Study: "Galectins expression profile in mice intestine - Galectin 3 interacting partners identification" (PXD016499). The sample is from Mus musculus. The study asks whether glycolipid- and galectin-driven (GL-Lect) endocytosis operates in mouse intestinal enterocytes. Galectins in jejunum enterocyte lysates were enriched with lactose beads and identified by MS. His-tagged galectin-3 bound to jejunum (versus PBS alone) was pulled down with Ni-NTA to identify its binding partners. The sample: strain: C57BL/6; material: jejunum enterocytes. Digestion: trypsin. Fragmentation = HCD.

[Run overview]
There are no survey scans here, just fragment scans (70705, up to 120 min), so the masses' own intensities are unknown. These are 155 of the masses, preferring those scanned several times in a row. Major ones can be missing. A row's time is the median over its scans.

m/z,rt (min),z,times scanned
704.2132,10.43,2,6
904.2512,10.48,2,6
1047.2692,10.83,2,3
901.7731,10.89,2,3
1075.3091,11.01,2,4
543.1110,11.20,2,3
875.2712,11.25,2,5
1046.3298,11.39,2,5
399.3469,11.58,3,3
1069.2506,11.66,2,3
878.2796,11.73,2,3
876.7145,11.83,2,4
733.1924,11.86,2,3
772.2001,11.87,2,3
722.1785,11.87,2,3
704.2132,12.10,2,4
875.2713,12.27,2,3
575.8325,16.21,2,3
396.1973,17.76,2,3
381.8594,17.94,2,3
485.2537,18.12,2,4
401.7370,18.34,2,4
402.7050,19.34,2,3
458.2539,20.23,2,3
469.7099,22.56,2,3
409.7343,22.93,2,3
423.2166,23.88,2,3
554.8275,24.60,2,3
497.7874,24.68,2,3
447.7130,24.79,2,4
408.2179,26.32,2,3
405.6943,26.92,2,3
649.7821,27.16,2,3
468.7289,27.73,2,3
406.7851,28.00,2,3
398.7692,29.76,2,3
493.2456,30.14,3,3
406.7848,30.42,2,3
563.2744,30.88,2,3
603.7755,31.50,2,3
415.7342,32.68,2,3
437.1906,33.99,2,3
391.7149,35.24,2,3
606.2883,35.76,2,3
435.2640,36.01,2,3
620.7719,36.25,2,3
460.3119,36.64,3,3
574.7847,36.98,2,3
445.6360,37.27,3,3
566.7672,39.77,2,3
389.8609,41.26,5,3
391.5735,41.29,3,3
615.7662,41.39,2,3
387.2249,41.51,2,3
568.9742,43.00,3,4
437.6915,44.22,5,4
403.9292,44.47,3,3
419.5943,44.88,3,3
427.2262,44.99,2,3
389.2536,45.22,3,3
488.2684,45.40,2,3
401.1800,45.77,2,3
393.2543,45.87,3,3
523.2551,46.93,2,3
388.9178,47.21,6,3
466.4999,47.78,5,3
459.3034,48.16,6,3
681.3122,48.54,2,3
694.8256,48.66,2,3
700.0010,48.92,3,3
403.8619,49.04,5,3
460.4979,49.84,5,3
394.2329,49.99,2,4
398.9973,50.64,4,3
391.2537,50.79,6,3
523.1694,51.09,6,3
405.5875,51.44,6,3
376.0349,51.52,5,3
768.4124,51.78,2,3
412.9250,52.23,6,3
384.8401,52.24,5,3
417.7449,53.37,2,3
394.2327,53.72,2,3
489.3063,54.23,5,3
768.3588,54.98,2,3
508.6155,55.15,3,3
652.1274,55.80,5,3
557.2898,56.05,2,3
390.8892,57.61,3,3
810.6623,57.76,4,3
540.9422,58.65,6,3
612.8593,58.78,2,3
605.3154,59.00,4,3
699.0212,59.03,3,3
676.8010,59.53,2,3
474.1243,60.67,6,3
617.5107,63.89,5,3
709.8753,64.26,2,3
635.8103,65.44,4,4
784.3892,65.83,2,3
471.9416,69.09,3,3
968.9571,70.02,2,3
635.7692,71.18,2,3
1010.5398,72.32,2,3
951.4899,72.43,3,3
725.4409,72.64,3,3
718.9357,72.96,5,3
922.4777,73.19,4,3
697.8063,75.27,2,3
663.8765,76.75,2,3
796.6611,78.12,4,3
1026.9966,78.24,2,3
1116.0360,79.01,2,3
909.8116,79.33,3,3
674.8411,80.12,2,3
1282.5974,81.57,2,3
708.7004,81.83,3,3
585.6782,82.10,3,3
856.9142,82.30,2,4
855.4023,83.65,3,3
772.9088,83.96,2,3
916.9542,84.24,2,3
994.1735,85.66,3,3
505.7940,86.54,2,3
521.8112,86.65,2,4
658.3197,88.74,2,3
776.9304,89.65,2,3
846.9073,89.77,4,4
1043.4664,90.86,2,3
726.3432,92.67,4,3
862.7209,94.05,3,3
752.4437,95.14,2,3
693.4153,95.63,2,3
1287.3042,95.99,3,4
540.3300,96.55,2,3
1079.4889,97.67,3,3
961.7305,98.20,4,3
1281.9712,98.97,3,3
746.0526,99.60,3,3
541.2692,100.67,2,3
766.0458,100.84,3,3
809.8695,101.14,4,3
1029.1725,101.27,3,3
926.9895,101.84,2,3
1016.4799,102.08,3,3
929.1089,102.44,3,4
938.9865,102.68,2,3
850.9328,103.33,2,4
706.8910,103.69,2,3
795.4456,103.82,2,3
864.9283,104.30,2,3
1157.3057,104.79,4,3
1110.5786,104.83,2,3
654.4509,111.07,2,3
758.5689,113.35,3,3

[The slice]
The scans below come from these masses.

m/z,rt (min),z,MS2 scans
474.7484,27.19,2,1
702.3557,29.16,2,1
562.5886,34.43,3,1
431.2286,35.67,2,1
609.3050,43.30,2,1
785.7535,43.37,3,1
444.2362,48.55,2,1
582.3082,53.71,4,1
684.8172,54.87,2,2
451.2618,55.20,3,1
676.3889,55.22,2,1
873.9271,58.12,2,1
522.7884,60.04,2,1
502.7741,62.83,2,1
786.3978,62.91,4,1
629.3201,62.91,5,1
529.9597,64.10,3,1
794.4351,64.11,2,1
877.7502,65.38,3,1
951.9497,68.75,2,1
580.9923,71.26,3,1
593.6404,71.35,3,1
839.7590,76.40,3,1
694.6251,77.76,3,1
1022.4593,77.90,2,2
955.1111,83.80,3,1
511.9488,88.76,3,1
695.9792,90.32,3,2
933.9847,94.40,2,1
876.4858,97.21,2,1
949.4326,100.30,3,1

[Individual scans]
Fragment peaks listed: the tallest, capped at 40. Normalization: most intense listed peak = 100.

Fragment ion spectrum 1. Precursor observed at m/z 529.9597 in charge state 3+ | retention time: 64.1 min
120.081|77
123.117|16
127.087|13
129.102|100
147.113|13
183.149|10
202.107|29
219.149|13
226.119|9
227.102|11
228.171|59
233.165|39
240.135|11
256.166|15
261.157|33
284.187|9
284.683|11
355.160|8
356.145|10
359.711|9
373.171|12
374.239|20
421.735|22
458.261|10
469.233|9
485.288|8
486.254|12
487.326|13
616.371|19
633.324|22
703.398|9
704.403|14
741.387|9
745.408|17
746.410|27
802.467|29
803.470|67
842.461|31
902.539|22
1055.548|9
Suggested sequence: FLEKDIPEEILNK - 99%
Interpreted peaks:
120.081,imm F
129.102,y1-H2O
147.113,y1
233.165,a2
261.157,b2
355.160,internal EKD-H2O
356.145,internal PEE
373.171,internal EKD
374.239,y3
421.735,y7 2+
469.233,internal IPEE
486.254,internal LEKD
487.326,y4
616.371,y5
633.324,b5
745.408,y6
746.410,b6
842.461,y7

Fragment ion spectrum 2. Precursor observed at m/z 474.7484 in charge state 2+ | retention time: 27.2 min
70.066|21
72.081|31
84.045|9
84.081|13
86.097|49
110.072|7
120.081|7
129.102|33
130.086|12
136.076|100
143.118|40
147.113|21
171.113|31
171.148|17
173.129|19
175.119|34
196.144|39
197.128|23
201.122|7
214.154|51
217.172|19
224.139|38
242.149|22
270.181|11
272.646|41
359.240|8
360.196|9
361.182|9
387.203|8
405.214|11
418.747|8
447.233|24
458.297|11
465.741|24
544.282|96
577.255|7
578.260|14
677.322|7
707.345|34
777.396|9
Suggested sequence: QLYPSGQR - 99%
Interpreted peaks:
70.066,imm P
84.045,imm Q-NH3
86.097,imm L/I
136.076,imm Y
175.119,y1
214.154,a2
224.139,b2-H2O
242.149,b2
272.646,y5 2+
360.196,y3
387.203,b3-H2O
405.214,b3
447.233,y4
465.741,precursor-H2O 2+
544.282,y5
707.345,y6

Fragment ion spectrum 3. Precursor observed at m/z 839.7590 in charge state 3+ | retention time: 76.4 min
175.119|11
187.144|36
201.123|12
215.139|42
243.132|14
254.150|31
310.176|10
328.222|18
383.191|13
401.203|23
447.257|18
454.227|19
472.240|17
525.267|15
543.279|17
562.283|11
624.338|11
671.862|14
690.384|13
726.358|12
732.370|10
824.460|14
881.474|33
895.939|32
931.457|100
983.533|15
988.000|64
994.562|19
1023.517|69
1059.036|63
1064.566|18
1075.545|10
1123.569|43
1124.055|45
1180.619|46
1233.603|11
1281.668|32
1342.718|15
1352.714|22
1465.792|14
Suggested sequence: ASLEAAIADAEQRGEMAIKDAQTK - 90%
Interpreted peaks:
201.123,internal SL
243.132,internal LE
254.150,b3-H2O
383.191,b4-H2O
401.203,b4
447.257,y4
454.227,b5-H2O
472.240,b5
525.267,b6-H2O
543.279,b6
562.283,y5
690.384,y6
895.939,y16 2+
931.457,y17 2+
988.000,y18 2+
1023.517,y19 2+
1059.036,y20 2+
Likely also present: TILATGELGSLTNVYK, 2+, precursor 840.46. Ions: b2 215.139, y2 310.176, b3 328.222, y5 624.338, y8 881.474, y9 994.562, y11 1180.619, y12 1281.668, y13 1352.714, y14 1465.792

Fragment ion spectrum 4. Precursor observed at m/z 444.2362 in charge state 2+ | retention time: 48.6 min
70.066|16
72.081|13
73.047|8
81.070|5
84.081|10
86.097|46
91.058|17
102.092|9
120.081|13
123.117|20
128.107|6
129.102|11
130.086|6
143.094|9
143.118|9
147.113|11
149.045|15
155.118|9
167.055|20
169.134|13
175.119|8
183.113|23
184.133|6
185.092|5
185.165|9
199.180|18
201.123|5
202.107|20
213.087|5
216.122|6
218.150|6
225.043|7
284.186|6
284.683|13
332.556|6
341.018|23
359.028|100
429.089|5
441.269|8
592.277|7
Suggested sequence: [+26.0157]-VGLGGMEAK - 70%
Interpreted peaks:
72.081,imm V
84.081,imm K-NH3
86.097,imm L/I
129.102,y1-H2O
130.086,y1-NH3
147.113,y1
155.118,a2
183.113,b2
201.123,y2-NH3
218.150,y2
592.277,y6

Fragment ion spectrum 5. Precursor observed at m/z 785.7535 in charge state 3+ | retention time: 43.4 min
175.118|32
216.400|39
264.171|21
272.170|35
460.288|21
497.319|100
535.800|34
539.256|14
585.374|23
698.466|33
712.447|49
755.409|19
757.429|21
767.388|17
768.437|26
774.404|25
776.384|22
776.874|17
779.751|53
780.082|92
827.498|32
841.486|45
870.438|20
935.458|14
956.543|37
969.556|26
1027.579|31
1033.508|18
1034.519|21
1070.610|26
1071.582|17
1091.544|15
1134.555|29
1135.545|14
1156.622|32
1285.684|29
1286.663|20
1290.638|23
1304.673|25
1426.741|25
Suggested sequence: RLTTIIEEAEETQESKPKPR - 99%
Interpreted peaks:
175.118,y1
272.170,y2
497.319,y4
535.800,y9 2+
585.374,b5
698.466,b6
712.447,y6
779.751,precursor-H2O 3+
780.082,precursor-NH3 3+
827.498,b7
841.486,y7
956.543,b8
969.556,y8
1027.579,b9
1034.519,y18-H2O 2+
1070.610,y9
1156.622,b10
1285.684,b11

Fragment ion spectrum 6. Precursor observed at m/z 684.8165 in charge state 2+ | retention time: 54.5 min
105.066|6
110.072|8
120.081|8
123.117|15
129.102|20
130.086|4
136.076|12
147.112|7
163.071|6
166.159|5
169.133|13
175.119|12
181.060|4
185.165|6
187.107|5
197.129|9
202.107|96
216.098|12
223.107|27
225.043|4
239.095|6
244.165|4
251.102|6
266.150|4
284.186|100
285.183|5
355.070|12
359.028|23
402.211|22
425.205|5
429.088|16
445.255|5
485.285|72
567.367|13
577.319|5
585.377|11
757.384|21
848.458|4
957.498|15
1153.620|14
Suggested sequence: SYDDLKAELGNSG - 30%
Interpreted peaks:
136.076,imm Y
163.071,y2
223.107,a2
251.102,b2
757.384,y8-H2O

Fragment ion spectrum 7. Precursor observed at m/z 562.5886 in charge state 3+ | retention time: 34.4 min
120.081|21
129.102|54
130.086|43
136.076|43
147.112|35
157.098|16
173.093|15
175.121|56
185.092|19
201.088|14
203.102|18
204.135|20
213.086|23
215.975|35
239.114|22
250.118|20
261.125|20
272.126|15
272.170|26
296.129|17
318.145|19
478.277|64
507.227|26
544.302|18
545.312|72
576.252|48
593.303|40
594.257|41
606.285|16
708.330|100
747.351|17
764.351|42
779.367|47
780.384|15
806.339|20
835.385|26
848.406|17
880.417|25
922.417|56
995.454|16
Suggested sequence: HTGPNSPDTAN[+0.9840]DGFVR - 99%
Interpreted peaks:
120.081,imm F
157.098,internal SP-CO
173.093,internal TA
175.121,y1
185.092,internal SP
213.086,internal PD
239.114,b2
478.277,y4
507.227,b5
576.252,b6-H2O
593.303,y5
594.257,b6
708.330,y6
779.367,y7
806.339,b8
880.417,y8
995.454,y9

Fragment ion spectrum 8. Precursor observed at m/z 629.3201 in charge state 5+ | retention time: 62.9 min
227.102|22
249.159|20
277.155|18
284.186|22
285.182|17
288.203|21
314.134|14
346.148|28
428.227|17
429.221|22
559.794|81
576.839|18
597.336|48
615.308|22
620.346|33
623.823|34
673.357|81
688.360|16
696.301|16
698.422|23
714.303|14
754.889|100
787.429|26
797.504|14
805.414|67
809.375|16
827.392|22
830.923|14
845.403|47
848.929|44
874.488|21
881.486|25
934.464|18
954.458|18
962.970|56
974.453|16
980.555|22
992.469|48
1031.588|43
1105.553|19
Suggested sequence: EPYSGPTLFLLGGNSTYVQPSHHSEIRR - 85%
Interpreted peaks:
227.102,b2
559.794,y9 2+
615.308,y10-NH3 2+
623.823,y10 2+
673.357,y11 2+
714.303,b7-H2O
754.889,y12 2+
805.414,y13 2+
827.392,b8-H2O
845.403,b8
848.929,y14 2+
934.464,y16 2+
954.458,y17-NH3 2+
962.970,y17 2+
974.453,b9-H2O
992.469,b9
1105.553,b10

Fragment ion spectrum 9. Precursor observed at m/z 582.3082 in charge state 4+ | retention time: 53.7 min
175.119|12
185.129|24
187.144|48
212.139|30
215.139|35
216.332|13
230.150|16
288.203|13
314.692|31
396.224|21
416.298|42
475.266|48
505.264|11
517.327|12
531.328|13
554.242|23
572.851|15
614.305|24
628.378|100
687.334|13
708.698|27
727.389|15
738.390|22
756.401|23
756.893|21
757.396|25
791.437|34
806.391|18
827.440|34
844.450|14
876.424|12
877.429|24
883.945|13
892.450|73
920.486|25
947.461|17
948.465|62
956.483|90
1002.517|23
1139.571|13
Suggested sequence: ALETKPSSPYLHFQIGLC[+57.0215]HK - 90%
Interpreted peaks:
185.129,b2
614.305,y5
727.389,b7
756.893,y12 2+
757.396,y12 2+ 13C
883.945,y15-NH3 2+
892.450,y15 2+
956.483,y16 2+
1002.517,y8
1139.571,y9

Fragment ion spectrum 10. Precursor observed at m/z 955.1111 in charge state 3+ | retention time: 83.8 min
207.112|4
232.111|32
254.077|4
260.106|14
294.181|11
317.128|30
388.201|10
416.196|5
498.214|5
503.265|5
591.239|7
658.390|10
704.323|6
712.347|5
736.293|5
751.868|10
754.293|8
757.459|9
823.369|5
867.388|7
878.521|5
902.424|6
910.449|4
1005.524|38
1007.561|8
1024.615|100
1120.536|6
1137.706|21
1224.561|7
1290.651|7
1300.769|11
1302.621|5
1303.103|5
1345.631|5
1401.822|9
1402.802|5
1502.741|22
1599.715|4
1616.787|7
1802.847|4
Suggested sequence: C[+57.0215]VGVGESDGSIWNPDGIDPKELEDFK - 90%
Interpreted peaks:
232.111,a2
260.106,b2
294.181,y2
317.128,b3
388.201,a4
416.196,b4
503.265,y8 2+
712.347,internal PKELED
751.868,y13 2+
1005.524,y8
1120.536,y9
1224.561,y22 2+
1290.651,y11
1302.621,y24 2+
1502.741,y13
1616.787,y14
1802.847,y15

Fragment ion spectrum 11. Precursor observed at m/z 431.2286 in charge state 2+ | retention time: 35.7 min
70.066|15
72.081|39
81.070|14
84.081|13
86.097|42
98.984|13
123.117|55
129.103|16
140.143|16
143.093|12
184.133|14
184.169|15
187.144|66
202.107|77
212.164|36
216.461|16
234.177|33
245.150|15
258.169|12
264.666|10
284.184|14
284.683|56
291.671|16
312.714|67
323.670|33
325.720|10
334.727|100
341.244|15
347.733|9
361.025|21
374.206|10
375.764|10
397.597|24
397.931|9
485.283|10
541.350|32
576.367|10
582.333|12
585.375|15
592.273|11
Suggested sequence: VGLGGMEAK - 60%
Interpreted peaks:
72.081,imm V
84.081,imm K-NH3
86.097,imm L/I
129.103,a2
592.273,y6

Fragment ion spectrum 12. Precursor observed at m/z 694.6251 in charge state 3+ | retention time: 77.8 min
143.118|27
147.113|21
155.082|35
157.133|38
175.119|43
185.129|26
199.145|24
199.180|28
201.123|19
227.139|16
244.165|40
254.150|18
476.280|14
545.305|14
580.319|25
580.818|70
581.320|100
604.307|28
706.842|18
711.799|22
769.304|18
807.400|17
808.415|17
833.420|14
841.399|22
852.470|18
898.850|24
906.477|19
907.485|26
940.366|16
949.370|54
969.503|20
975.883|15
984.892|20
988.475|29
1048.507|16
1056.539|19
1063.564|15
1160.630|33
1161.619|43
Suggested sequence: LATGSDDNC[+57.0215]AAFFEGPPFK + a calcium ion in place of two protons (+37.947 Da) (site open) - 40%
Interpreted peaks:
147.113,y1
157.133,a2
185.129,b2
545.305,y5
711.799,y12 2+
769.304,y13 2+
898.850,y16 2+
940.366,y17-H2O 2+
949.370,y17 2+
975.883,y18-H2O 2+
984.892,y18 2+

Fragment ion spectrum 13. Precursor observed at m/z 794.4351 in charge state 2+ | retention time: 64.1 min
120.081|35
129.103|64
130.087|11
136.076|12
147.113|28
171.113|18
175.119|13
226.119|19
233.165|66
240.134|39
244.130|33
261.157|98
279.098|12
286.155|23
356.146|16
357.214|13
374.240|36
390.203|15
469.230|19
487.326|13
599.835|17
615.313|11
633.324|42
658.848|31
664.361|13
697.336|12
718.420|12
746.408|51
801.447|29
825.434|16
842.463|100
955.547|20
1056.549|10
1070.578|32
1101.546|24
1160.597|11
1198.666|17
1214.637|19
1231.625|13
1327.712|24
The same neutral mass as scan 1, in a different charge state and at about the same time. Shared peaks include scan 1's b2, b5, b6, y1, y3, y4 and y7.
Suggested sequence: FLEKDIPEEILNK - 99%
Interpreted peaks:
120.081,imm F
129.103,y1-H2O
130.087,y1-NH3
147.113,y1
233.165,a2
244.130,y2-NH3
261.157,b2
356.146,internal PEE
357.214,y3-NH3
374.240,y3
390.203,b3
469.230,internal IPEE
487.326,y4
599.835,y10 2+
615.313,b5-H2O
633.324,b5
664.361,b11 2+
746.408,b6
825.434,y7-NH3
842.463,y7
955.547,y8
1070.578,y9
1101.546,b9
1198.666,y10
1214.637,b10
1327.712,b11

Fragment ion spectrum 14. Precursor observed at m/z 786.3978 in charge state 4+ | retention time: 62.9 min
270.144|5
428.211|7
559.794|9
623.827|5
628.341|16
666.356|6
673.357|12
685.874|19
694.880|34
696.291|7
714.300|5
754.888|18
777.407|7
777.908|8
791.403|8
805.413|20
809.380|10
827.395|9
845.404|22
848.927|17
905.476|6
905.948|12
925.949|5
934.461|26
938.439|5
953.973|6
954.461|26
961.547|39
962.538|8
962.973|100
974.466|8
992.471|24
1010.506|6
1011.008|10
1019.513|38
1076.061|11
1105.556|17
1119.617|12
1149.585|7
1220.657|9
Same neutral mass as scan 8, at another charge and at about the same time. Recurring here: scan 8's y9 2+, y10 2+, y11 2+, y12 2+, y13 2+, y14 2+, y16 2+ and y17 2+.
Suggested sequence: EPYSGPTLFLLGGNSTYVQPSHHSEIRR - 90%
Interpreted peaks:
559.794,y9 2+
623.827,y10 2+
673.357,y11 2+
754.888,y12 2+
805.413,y13 2+
827.395,b8-H2O
845.404,b8
848.927,y14 2+
905.948,y15 2+
925.949,y16-NH3 2+
934.461,y16 2+
953.973,y17-H2O 2+
954.461,y17-NH3 2+
962.973,y17 2+
974.466,b9-H2O
992.471,b9
1010.506,y18-H2O 2+
1011.008,y18-NH3 2+
1019.513,y18 2+
1076.061,y19 2+
1105.556,b10
1149.585,y20 2+
Likely also present: LAPATGTPVVGGLTYR, 2+, precursor 786.94. Ions: y6 666.356, y9 961.547, y11 1119.617, y12 1220.657

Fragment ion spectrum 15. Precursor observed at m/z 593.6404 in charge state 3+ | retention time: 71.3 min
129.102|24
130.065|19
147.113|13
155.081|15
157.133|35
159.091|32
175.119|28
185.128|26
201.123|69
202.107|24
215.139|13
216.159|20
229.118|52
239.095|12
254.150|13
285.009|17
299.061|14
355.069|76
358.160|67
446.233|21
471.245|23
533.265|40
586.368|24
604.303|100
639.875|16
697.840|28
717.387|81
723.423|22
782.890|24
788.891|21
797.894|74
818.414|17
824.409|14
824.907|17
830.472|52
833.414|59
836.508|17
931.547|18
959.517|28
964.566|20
Suggested sequence: no confident match

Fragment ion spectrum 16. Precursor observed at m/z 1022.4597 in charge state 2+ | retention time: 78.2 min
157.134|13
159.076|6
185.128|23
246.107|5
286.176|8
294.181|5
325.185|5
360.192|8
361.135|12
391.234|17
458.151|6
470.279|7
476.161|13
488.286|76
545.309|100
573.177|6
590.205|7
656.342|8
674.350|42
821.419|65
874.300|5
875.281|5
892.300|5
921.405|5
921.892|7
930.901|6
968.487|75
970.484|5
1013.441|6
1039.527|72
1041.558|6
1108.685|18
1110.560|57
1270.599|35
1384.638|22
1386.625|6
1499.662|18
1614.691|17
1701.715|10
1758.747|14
Suggested sequence: LATGSDDNC[+57.0215]AAFFEGPPFK - 99%
Interpreted peaks:
157.134,a2
159.076,internal TG
185.128,b2
246.107,internal TGS
286.176,b3
294.181,y2
325.185,b4-H2O
361.135,internal TGSD
391.234,y3
470.279,y4-H2O
488.286,y4
545.309,y5
656.342,y6-H2O
674.350,y6
821.419,y7
921.892,y17-NH3 2+
968.487,y8
1039.527,y9
1110.560,y10
1270.599,y11
1384.638,y12
1499.662,y13
1614.691,y14
1701.715,y15
1758.747,y16

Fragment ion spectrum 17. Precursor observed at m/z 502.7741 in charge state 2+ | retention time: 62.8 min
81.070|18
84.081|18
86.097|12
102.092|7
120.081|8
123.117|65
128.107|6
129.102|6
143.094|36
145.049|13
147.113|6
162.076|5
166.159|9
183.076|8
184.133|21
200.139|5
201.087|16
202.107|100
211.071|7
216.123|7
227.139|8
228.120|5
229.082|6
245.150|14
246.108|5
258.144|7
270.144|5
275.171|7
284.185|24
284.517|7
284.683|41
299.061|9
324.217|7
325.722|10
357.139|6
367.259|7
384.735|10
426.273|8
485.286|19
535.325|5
Suggested sequence: [+42.0106]-DAQLFIQK - 30%
Interpreted peaks:
84.081,imm K-NH3
86.097,imm L/I
120.081,imm F
129.102,y1-H2O
147.113,y1
201.087,a2
211.071,b2-H2O
229.082,b2
258.144,y2-NH3
275.171,y2
357.139,b3
535.325,y4

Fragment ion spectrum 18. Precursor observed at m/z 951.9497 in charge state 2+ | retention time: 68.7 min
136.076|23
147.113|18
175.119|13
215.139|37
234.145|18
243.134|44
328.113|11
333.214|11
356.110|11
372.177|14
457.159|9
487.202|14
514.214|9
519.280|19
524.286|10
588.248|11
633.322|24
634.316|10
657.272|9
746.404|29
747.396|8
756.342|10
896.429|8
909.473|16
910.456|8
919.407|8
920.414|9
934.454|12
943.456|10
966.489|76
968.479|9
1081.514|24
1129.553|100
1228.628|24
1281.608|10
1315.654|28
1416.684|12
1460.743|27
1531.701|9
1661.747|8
Suggested sequence: LEEDTSVYGYLNGEVSK - 99%
Interpreted peaks:
136.076,imm Y
147.113,y1
215.139,a2
234.145,y2
243.134,b2
333.214,y3
372.177,b3
487.202,b4
519.280,y5
588.248,b5
633.322,y6
657.272,b6-H2O
746.404,y7
756.342,b7-H2O
909.473,y8
919.407,b8-H2O
920.414,b8-H2O 13C
966.489,y9
1129.553,y10
1228.628,y11
1315.654,y12
1416.684,y13

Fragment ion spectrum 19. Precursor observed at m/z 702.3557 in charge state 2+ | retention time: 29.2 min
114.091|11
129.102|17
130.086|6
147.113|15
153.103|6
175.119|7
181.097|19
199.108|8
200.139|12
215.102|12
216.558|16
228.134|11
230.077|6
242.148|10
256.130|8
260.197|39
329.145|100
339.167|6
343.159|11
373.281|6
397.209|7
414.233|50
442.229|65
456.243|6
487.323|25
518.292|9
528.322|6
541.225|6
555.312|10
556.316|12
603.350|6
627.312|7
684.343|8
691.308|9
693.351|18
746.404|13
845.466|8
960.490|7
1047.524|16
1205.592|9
Suggested sequence: [+42.0106]-VGGTSDVEVNEKK - 85%
Interpreted peaks:
114.091,a1
129.102,y1-H2O
130.086,y1-NH3
147.113,y1
181.097,b2-H2O
199.108,b2
228.134,a3
256.130,b3
339.167,b4-H2O
343.159,internal EVN
414.233,y7-H2O 2+
442.229,internal VEVN
518.292,y4
541.225,b6-H2O
693.351,precursor-H2O 2+
746.404,y6
845.466,y7
960.490,y8
1047.524,y9
1205.592,y11

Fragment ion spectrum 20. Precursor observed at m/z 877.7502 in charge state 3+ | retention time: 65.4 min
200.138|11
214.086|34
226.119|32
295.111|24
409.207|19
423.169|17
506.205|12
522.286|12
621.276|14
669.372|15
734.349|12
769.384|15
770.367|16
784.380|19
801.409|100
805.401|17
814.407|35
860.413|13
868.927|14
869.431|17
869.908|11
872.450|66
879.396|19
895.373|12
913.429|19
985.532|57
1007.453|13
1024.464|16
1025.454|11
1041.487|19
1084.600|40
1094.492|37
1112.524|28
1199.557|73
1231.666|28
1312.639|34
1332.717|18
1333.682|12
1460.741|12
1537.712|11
Suggested sequence: AKPAC[+57.0215]TTYNSPQLSAQEDFLFDK - 99%
Interpreted peaks:
200.138,b2
409.207,y3
522.286,y4
769.384,y13 2+
784.380,y6
869.908,y15 2+
913.429,y7
1007.453,b9
1024.464,y8-NH3
1041.487,y8
1094.492,b10
1112.524,y9
1199.557,y10
1312.639,y11

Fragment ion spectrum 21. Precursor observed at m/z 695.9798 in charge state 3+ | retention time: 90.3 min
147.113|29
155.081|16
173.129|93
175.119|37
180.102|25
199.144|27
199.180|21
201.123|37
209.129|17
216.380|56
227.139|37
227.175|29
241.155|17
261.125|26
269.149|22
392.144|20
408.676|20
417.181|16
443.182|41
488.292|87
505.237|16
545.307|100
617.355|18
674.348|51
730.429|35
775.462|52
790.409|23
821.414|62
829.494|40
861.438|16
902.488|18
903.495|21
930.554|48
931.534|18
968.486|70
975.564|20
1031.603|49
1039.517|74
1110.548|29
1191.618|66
Compared with scan 16, this peptide measures about 42.01 Da heavier. Shared peaks include scan 16's y4, y5, y6, y7, y8, y9 and y10. Moved by the same mass: scan 16's b2 to 227.139.
Suggested sequence: [+42.0106]-LATGSDDNC[+57.0215]AAFFEGPPFK - 80%
Interpreted peaks:
147.113,y1
199.144,a2
209.129,b2-H2O
227.139,b2
488.292,y4
545.307,y5
674.348,y6
821.414,y7
968.486,y8
1039.517,y9
1110.548,y10

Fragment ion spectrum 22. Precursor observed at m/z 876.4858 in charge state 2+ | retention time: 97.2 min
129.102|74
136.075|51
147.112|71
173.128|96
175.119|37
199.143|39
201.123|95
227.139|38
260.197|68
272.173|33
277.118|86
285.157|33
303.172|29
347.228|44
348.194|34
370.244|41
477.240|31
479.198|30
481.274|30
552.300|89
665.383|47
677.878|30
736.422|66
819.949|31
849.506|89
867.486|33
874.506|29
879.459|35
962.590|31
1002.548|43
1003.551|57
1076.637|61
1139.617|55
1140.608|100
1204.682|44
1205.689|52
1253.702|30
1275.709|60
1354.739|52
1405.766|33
Suggested sequence: SLFEAQNILAIYELK - 99%
Interpreted peaks:
129.102,y1-H2O
136.075,imm Y
147.112,y1
173.128,a2
201.123,b2
260.197,y2
277.118,internal FE
348.194,b3
477.240,b4
552.300,y4
665.383,y5
736.422,y6
849.506,y7
867.486,precursor-H2O 2+
962.590,y8
1076.637,y9
1204.682,y10
1205.689,y10 13C
1275.709,y11

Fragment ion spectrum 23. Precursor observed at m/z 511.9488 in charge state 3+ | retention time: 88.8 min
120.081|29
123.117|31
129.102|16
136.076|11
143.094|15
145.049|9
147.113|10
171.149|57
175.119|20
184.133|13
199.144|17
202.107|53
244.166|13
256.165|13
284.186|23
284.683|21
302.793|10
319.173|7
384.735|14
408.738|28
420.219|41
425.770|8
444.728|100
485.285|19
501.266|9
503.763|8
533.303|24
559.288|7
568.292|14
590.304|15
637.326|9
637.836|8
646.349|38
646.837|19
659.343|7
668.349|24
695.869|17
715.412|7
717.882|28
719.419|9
Suggested sequence: VVGVPVALDLITSGR, carrying a calcium ion in place of two protons (+37.947 Da) at an undetermined site - 90%
Interpreted peaks:
171.149,a2
175.119,y1
199.144,b2
256.165,b3
319.173,y3
420.219,y4
533.303,y5
590.304,y11 2+
659.343,y13-H2O 2+
668.349,y13 2+
717.882,y14 2+

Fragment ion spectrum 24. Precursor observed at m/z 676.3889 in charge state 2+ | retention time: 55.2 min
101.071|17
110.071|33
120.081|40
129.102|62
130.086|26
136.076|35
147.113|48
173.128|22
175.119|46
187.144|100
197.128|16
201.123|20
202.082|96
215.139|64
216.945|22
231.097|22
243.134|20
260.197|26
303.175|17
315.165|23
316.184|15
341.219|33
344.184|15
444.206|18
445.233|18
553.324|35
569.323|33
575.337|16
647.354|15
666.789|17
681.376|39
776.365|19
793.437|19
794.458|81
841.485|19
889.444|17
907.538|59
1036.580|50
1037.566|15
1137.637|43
Suggested sequence: TLTEILQHQIR - 99%
Interpreted peaks:
101.071,imm Q
110.071,imm H
175.119,y1
187.144,a2
197.128,b2-H2O
215.139,b2
231.097,internal TE
243.134,internal EI
316.184,b3
344.184,internal LTE
445.233,b4
553.324,y4
569.323,y9 2+
681.376,y5
794.458,y6
907.538,y7
1036.580,y8
1137.637,y9

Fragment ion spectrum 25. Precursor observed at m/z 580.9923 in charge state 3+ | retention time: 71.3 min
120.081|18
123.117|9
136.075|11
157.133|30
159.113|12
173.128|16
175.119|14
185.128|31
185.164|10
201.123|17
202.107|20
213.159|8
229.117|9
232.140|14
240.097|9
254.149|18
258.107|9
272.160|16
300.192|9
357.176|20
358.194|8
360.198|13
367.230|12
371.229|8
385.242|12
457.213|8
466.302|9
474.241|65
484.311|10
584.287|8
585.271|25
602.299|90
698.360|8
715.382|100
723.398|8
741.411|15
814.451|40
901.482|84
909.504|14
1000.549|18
Suggested sequence: LASIVEQVSVLQNQGR - 99%
Interpreted peaks:
157.133,a2
173.128,internal SI-CO
175.119,y1
185.128,b2
185.164,internal IV-CO
201.123,internal SI
213.159,internal IV
229.117,internal VE
232.140,y2
240.097,internal EQ-H2O
254.149,b3-H2O
258.107,internal EQ
272.160,b3
300.192,internal SIV
357.176,internal VEQ
358.194,y6 2+
360.198,y3
367.230,b4-H2O
371.229,internal ASIV
385.242,b4
457.213,y4-NH3
466.302,b5-H2O
474.241,y4
484.311,b5
585.271,y5-NH3
602.299,y5
698.360,y6-NH3
715.382,y6
723.398,b7-H2O
741.411,b7
814.451,y7
901.482,y8
909.504,b9-H2O
1000.549,y9

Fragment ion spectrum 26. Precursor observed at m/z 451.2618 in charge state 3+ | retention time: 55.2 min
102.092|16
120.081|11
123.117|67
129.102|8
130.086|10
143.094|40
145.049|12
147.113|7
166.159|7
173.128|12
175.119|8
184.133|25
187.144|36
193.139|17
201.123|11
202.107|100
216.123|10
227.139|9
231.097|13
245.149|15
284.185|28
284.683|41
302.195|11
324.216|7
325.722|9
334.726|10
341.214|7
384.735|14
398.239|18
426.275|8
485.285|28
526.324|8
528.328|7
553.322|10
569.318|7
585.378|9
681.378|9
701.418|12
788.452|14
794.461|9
The same neutral mass as scan 24, at another charge and at about the same time. Recurring here: scan 24's y1, y4, y5, y6 and y9 2+.
Suggested sequence: TLTEILQHQIR - 90%
Interpreted peaks:
175.119,y1
187.144,a2
553.322,y4
569.318,y9 2+
681.378,y5
794.461,y6

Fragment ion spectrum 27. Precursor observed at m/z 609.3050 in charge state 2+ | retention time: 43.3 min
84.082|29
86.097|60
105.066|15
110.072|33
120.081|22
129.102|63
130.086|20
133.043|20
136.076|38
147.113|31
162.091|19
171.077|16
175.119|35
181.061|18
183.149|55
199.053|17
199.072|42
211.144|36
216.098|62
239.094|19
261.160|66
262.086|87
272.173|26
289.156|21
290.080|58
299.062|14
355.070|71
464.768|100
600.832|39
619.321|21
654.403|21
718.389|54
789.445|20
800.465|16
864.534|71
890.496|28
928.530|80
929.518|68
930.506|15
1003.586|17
Suggested sequence: C[+57.0215]EPIVM[+15.9949]TVPR - 99%
Interpreted peaks:
86.097,imm L/I
133.043,a1
175.119,y1
262.086,a2
272.173,y2
290.080,b2
464.768,y8 2+
619.321,y5
718.389,y6
864.534,y8-CH4SO
928.530,y8

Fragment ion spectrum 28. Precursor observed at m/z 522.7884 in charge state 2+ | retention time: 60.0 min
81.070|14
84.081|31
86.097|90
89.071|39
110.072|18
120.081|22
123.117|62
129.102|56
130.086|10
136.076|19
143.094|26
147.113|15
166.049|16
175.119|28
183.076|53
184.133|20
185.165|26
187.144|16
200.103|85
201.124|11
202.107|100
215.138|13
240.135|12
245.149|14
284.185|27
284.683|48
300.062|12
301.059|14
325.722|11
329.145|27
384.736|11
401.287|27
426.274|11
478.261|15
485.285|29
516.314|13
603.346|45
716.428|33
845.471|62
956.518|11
Suggested sequence: AQELSDLLR - 99%
Interpreted peaks:
86.097,imm L/I
175.119,y1
183.076,b2-NH3
200.103,b2
201.124,internal LS
329.145,b3
401.287,y3
478.261,y8-H2O 2+
516.314,y4
603.346,y5
716.428,y6
845.471,y7

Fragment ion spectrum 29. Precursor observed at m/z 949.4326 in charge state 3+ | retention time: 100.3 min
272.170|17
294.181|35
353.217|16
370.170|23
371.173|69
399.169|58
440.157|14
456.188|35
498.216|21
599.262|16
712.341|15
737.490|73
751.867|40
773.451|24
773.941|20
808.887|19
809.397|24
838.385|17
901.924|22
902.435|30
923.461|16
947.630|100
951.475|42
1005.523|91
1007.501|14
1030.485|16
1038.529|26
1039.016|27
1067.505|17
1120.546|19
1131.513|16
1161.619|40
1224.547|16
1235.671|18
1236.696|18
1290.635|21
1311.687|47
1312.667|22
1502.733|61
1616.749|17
Suggested sequence: C[+39.9949]VGVGESDGSIWNPDGIDPKELEDFK - 35%
Interpreted peaks:
294.181,y2
371.173,a4
399.169,b4
456.188,b5
498.216,internal PDGID
712.341,internal PKELED
751.867,y13 2+
808.887,y14 2+
901.924,y15 2+
1005.523,y8
1030.485,y18 2+
1120.546,y9
1131.513,y20 2+
1224.547,y22 2+
1290.635,y11
1502.733,y13
1616.749,y14

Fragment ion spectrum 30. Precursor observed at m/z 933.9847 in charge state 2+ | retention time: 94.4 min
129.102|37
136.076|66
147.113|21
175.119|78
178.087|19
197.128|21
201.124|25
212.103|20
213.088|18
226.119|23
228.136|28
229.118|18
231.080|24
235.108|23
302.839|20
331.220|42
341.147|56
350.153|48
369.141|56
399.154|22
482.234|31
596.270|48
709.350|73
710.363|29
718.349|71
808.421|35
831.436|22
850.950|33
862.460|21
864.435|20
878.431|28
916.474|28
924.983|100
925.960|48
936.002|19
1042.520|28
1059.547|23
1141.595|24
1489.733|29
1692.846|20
Suggested sequence: [+42.0106]-YYLNLVLIDEEERR - 90%
Interpreted peaks:
136.076,imm Y
175.119,y1
178.087,a1
201.124,internal ID-CO
228.136,internal LN
229.118,internal ID
331.220,y2
341.147,a2
369.141,b2
482.234,b3
596.270,b4
709.350,b5
718.349,y5
808.421,b6
831.436,y13 2+
924.983,precursor-H2O 2+
1042.520,y8-NH3
1059.547,y8
1141.595,y9-NH3
1692.846,b13

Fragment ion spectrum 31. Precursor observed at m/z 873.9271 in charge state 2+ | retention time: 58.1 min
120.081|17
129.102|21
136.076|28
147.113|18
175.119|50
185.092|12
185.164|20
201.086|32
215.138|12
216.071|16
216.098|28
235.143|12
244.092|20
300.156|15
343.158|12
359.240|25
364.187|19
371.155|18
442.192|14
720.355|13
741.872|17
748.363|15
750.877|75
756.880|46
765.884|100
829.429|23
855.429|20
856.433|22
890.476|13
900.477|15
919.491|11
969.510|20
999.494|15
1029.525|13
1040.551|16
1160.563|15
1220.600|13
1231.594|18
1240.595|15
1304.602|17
Suggested sequence: unassigned

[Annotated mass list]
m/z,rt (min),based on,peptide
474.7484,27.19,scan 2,QLYPSGQR
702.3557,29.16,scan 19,[+42.0106]-VGGTSDVEVNEKK
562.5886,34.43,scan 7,HTGPNSPDTAN[+0.9840]DGFVR
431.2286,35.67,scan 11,VGLGGMEAK (uncertain)
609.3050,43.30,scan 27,C[+57.0215]EPIVM[+15.9949]TVPR
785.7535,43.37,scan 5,RLTTIIEEAEETQESKPKPR
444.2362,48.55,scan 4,[+26.0157]-VGLGGMEAK (uncertain)
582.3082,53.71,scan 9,ALETKPSSPYLHFQIGLC[+57.0215]HK
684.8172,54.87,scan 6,SYDDLKAELGNSG (only a guess)
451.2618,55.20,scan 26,TLTEILQHQIR
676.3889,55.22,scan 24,TLTEILQHQIR
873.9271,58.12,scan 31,not assigned
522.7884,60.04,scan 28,AQELSDLLR
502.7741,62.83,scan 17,[+42.0106]-DAQLFIQK (only a guess)
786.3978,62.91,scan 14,EPYSGPTLFLLGGNSTYVQPSHHSEIRR
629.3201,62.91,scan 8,EPYSGPTLFLLGGNSTYVQPSHHSEIRR
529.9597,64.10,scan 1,FLEKDIPEEILNK
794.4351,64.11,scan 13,FLEKDIPEEILNK
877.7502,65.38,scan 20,AKPAC[+57.0215]TTYNSPQLSAQEDFLFDK
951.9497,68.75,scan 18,LEEDTSVYGYLNGEVSK
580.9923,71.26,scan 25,LASIVEQVSVLQNQGR
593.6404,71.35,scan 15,not assigned
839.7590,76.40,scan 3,ASLEAAIADAEQRGEMAIKDAQTK
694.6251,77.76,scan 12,LATGSDDNC[+57.0215]AAFFEGPPFK with a calcium ion in place of two protons (+37.947 Da) (unlocalised) (only a guess)
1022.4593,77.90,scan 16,LATGSDDNC[+57.0215]AAFFEGPPFK
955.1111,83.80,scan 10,C[+57.0215]VGVGESDGSIWNPDGIDPKELEDFK
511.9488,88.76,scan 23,VVGVPVALDLITSGR + a calcium ion in place of two protons (+37.947 Da) (site open)
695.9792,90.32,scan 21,[+42.0106]-LATGSDDNC[+57.0215]AAFFEGPPFK (uncertain)
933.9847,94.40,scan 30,[+42.0106]-YYLNLVLIDEEERR
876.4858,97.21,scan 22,SLFEAQNILAIYELK
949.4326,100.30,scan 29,C[+39.9949]VGVGESDGSIWNPDGIDPKELEDFK (only a guess)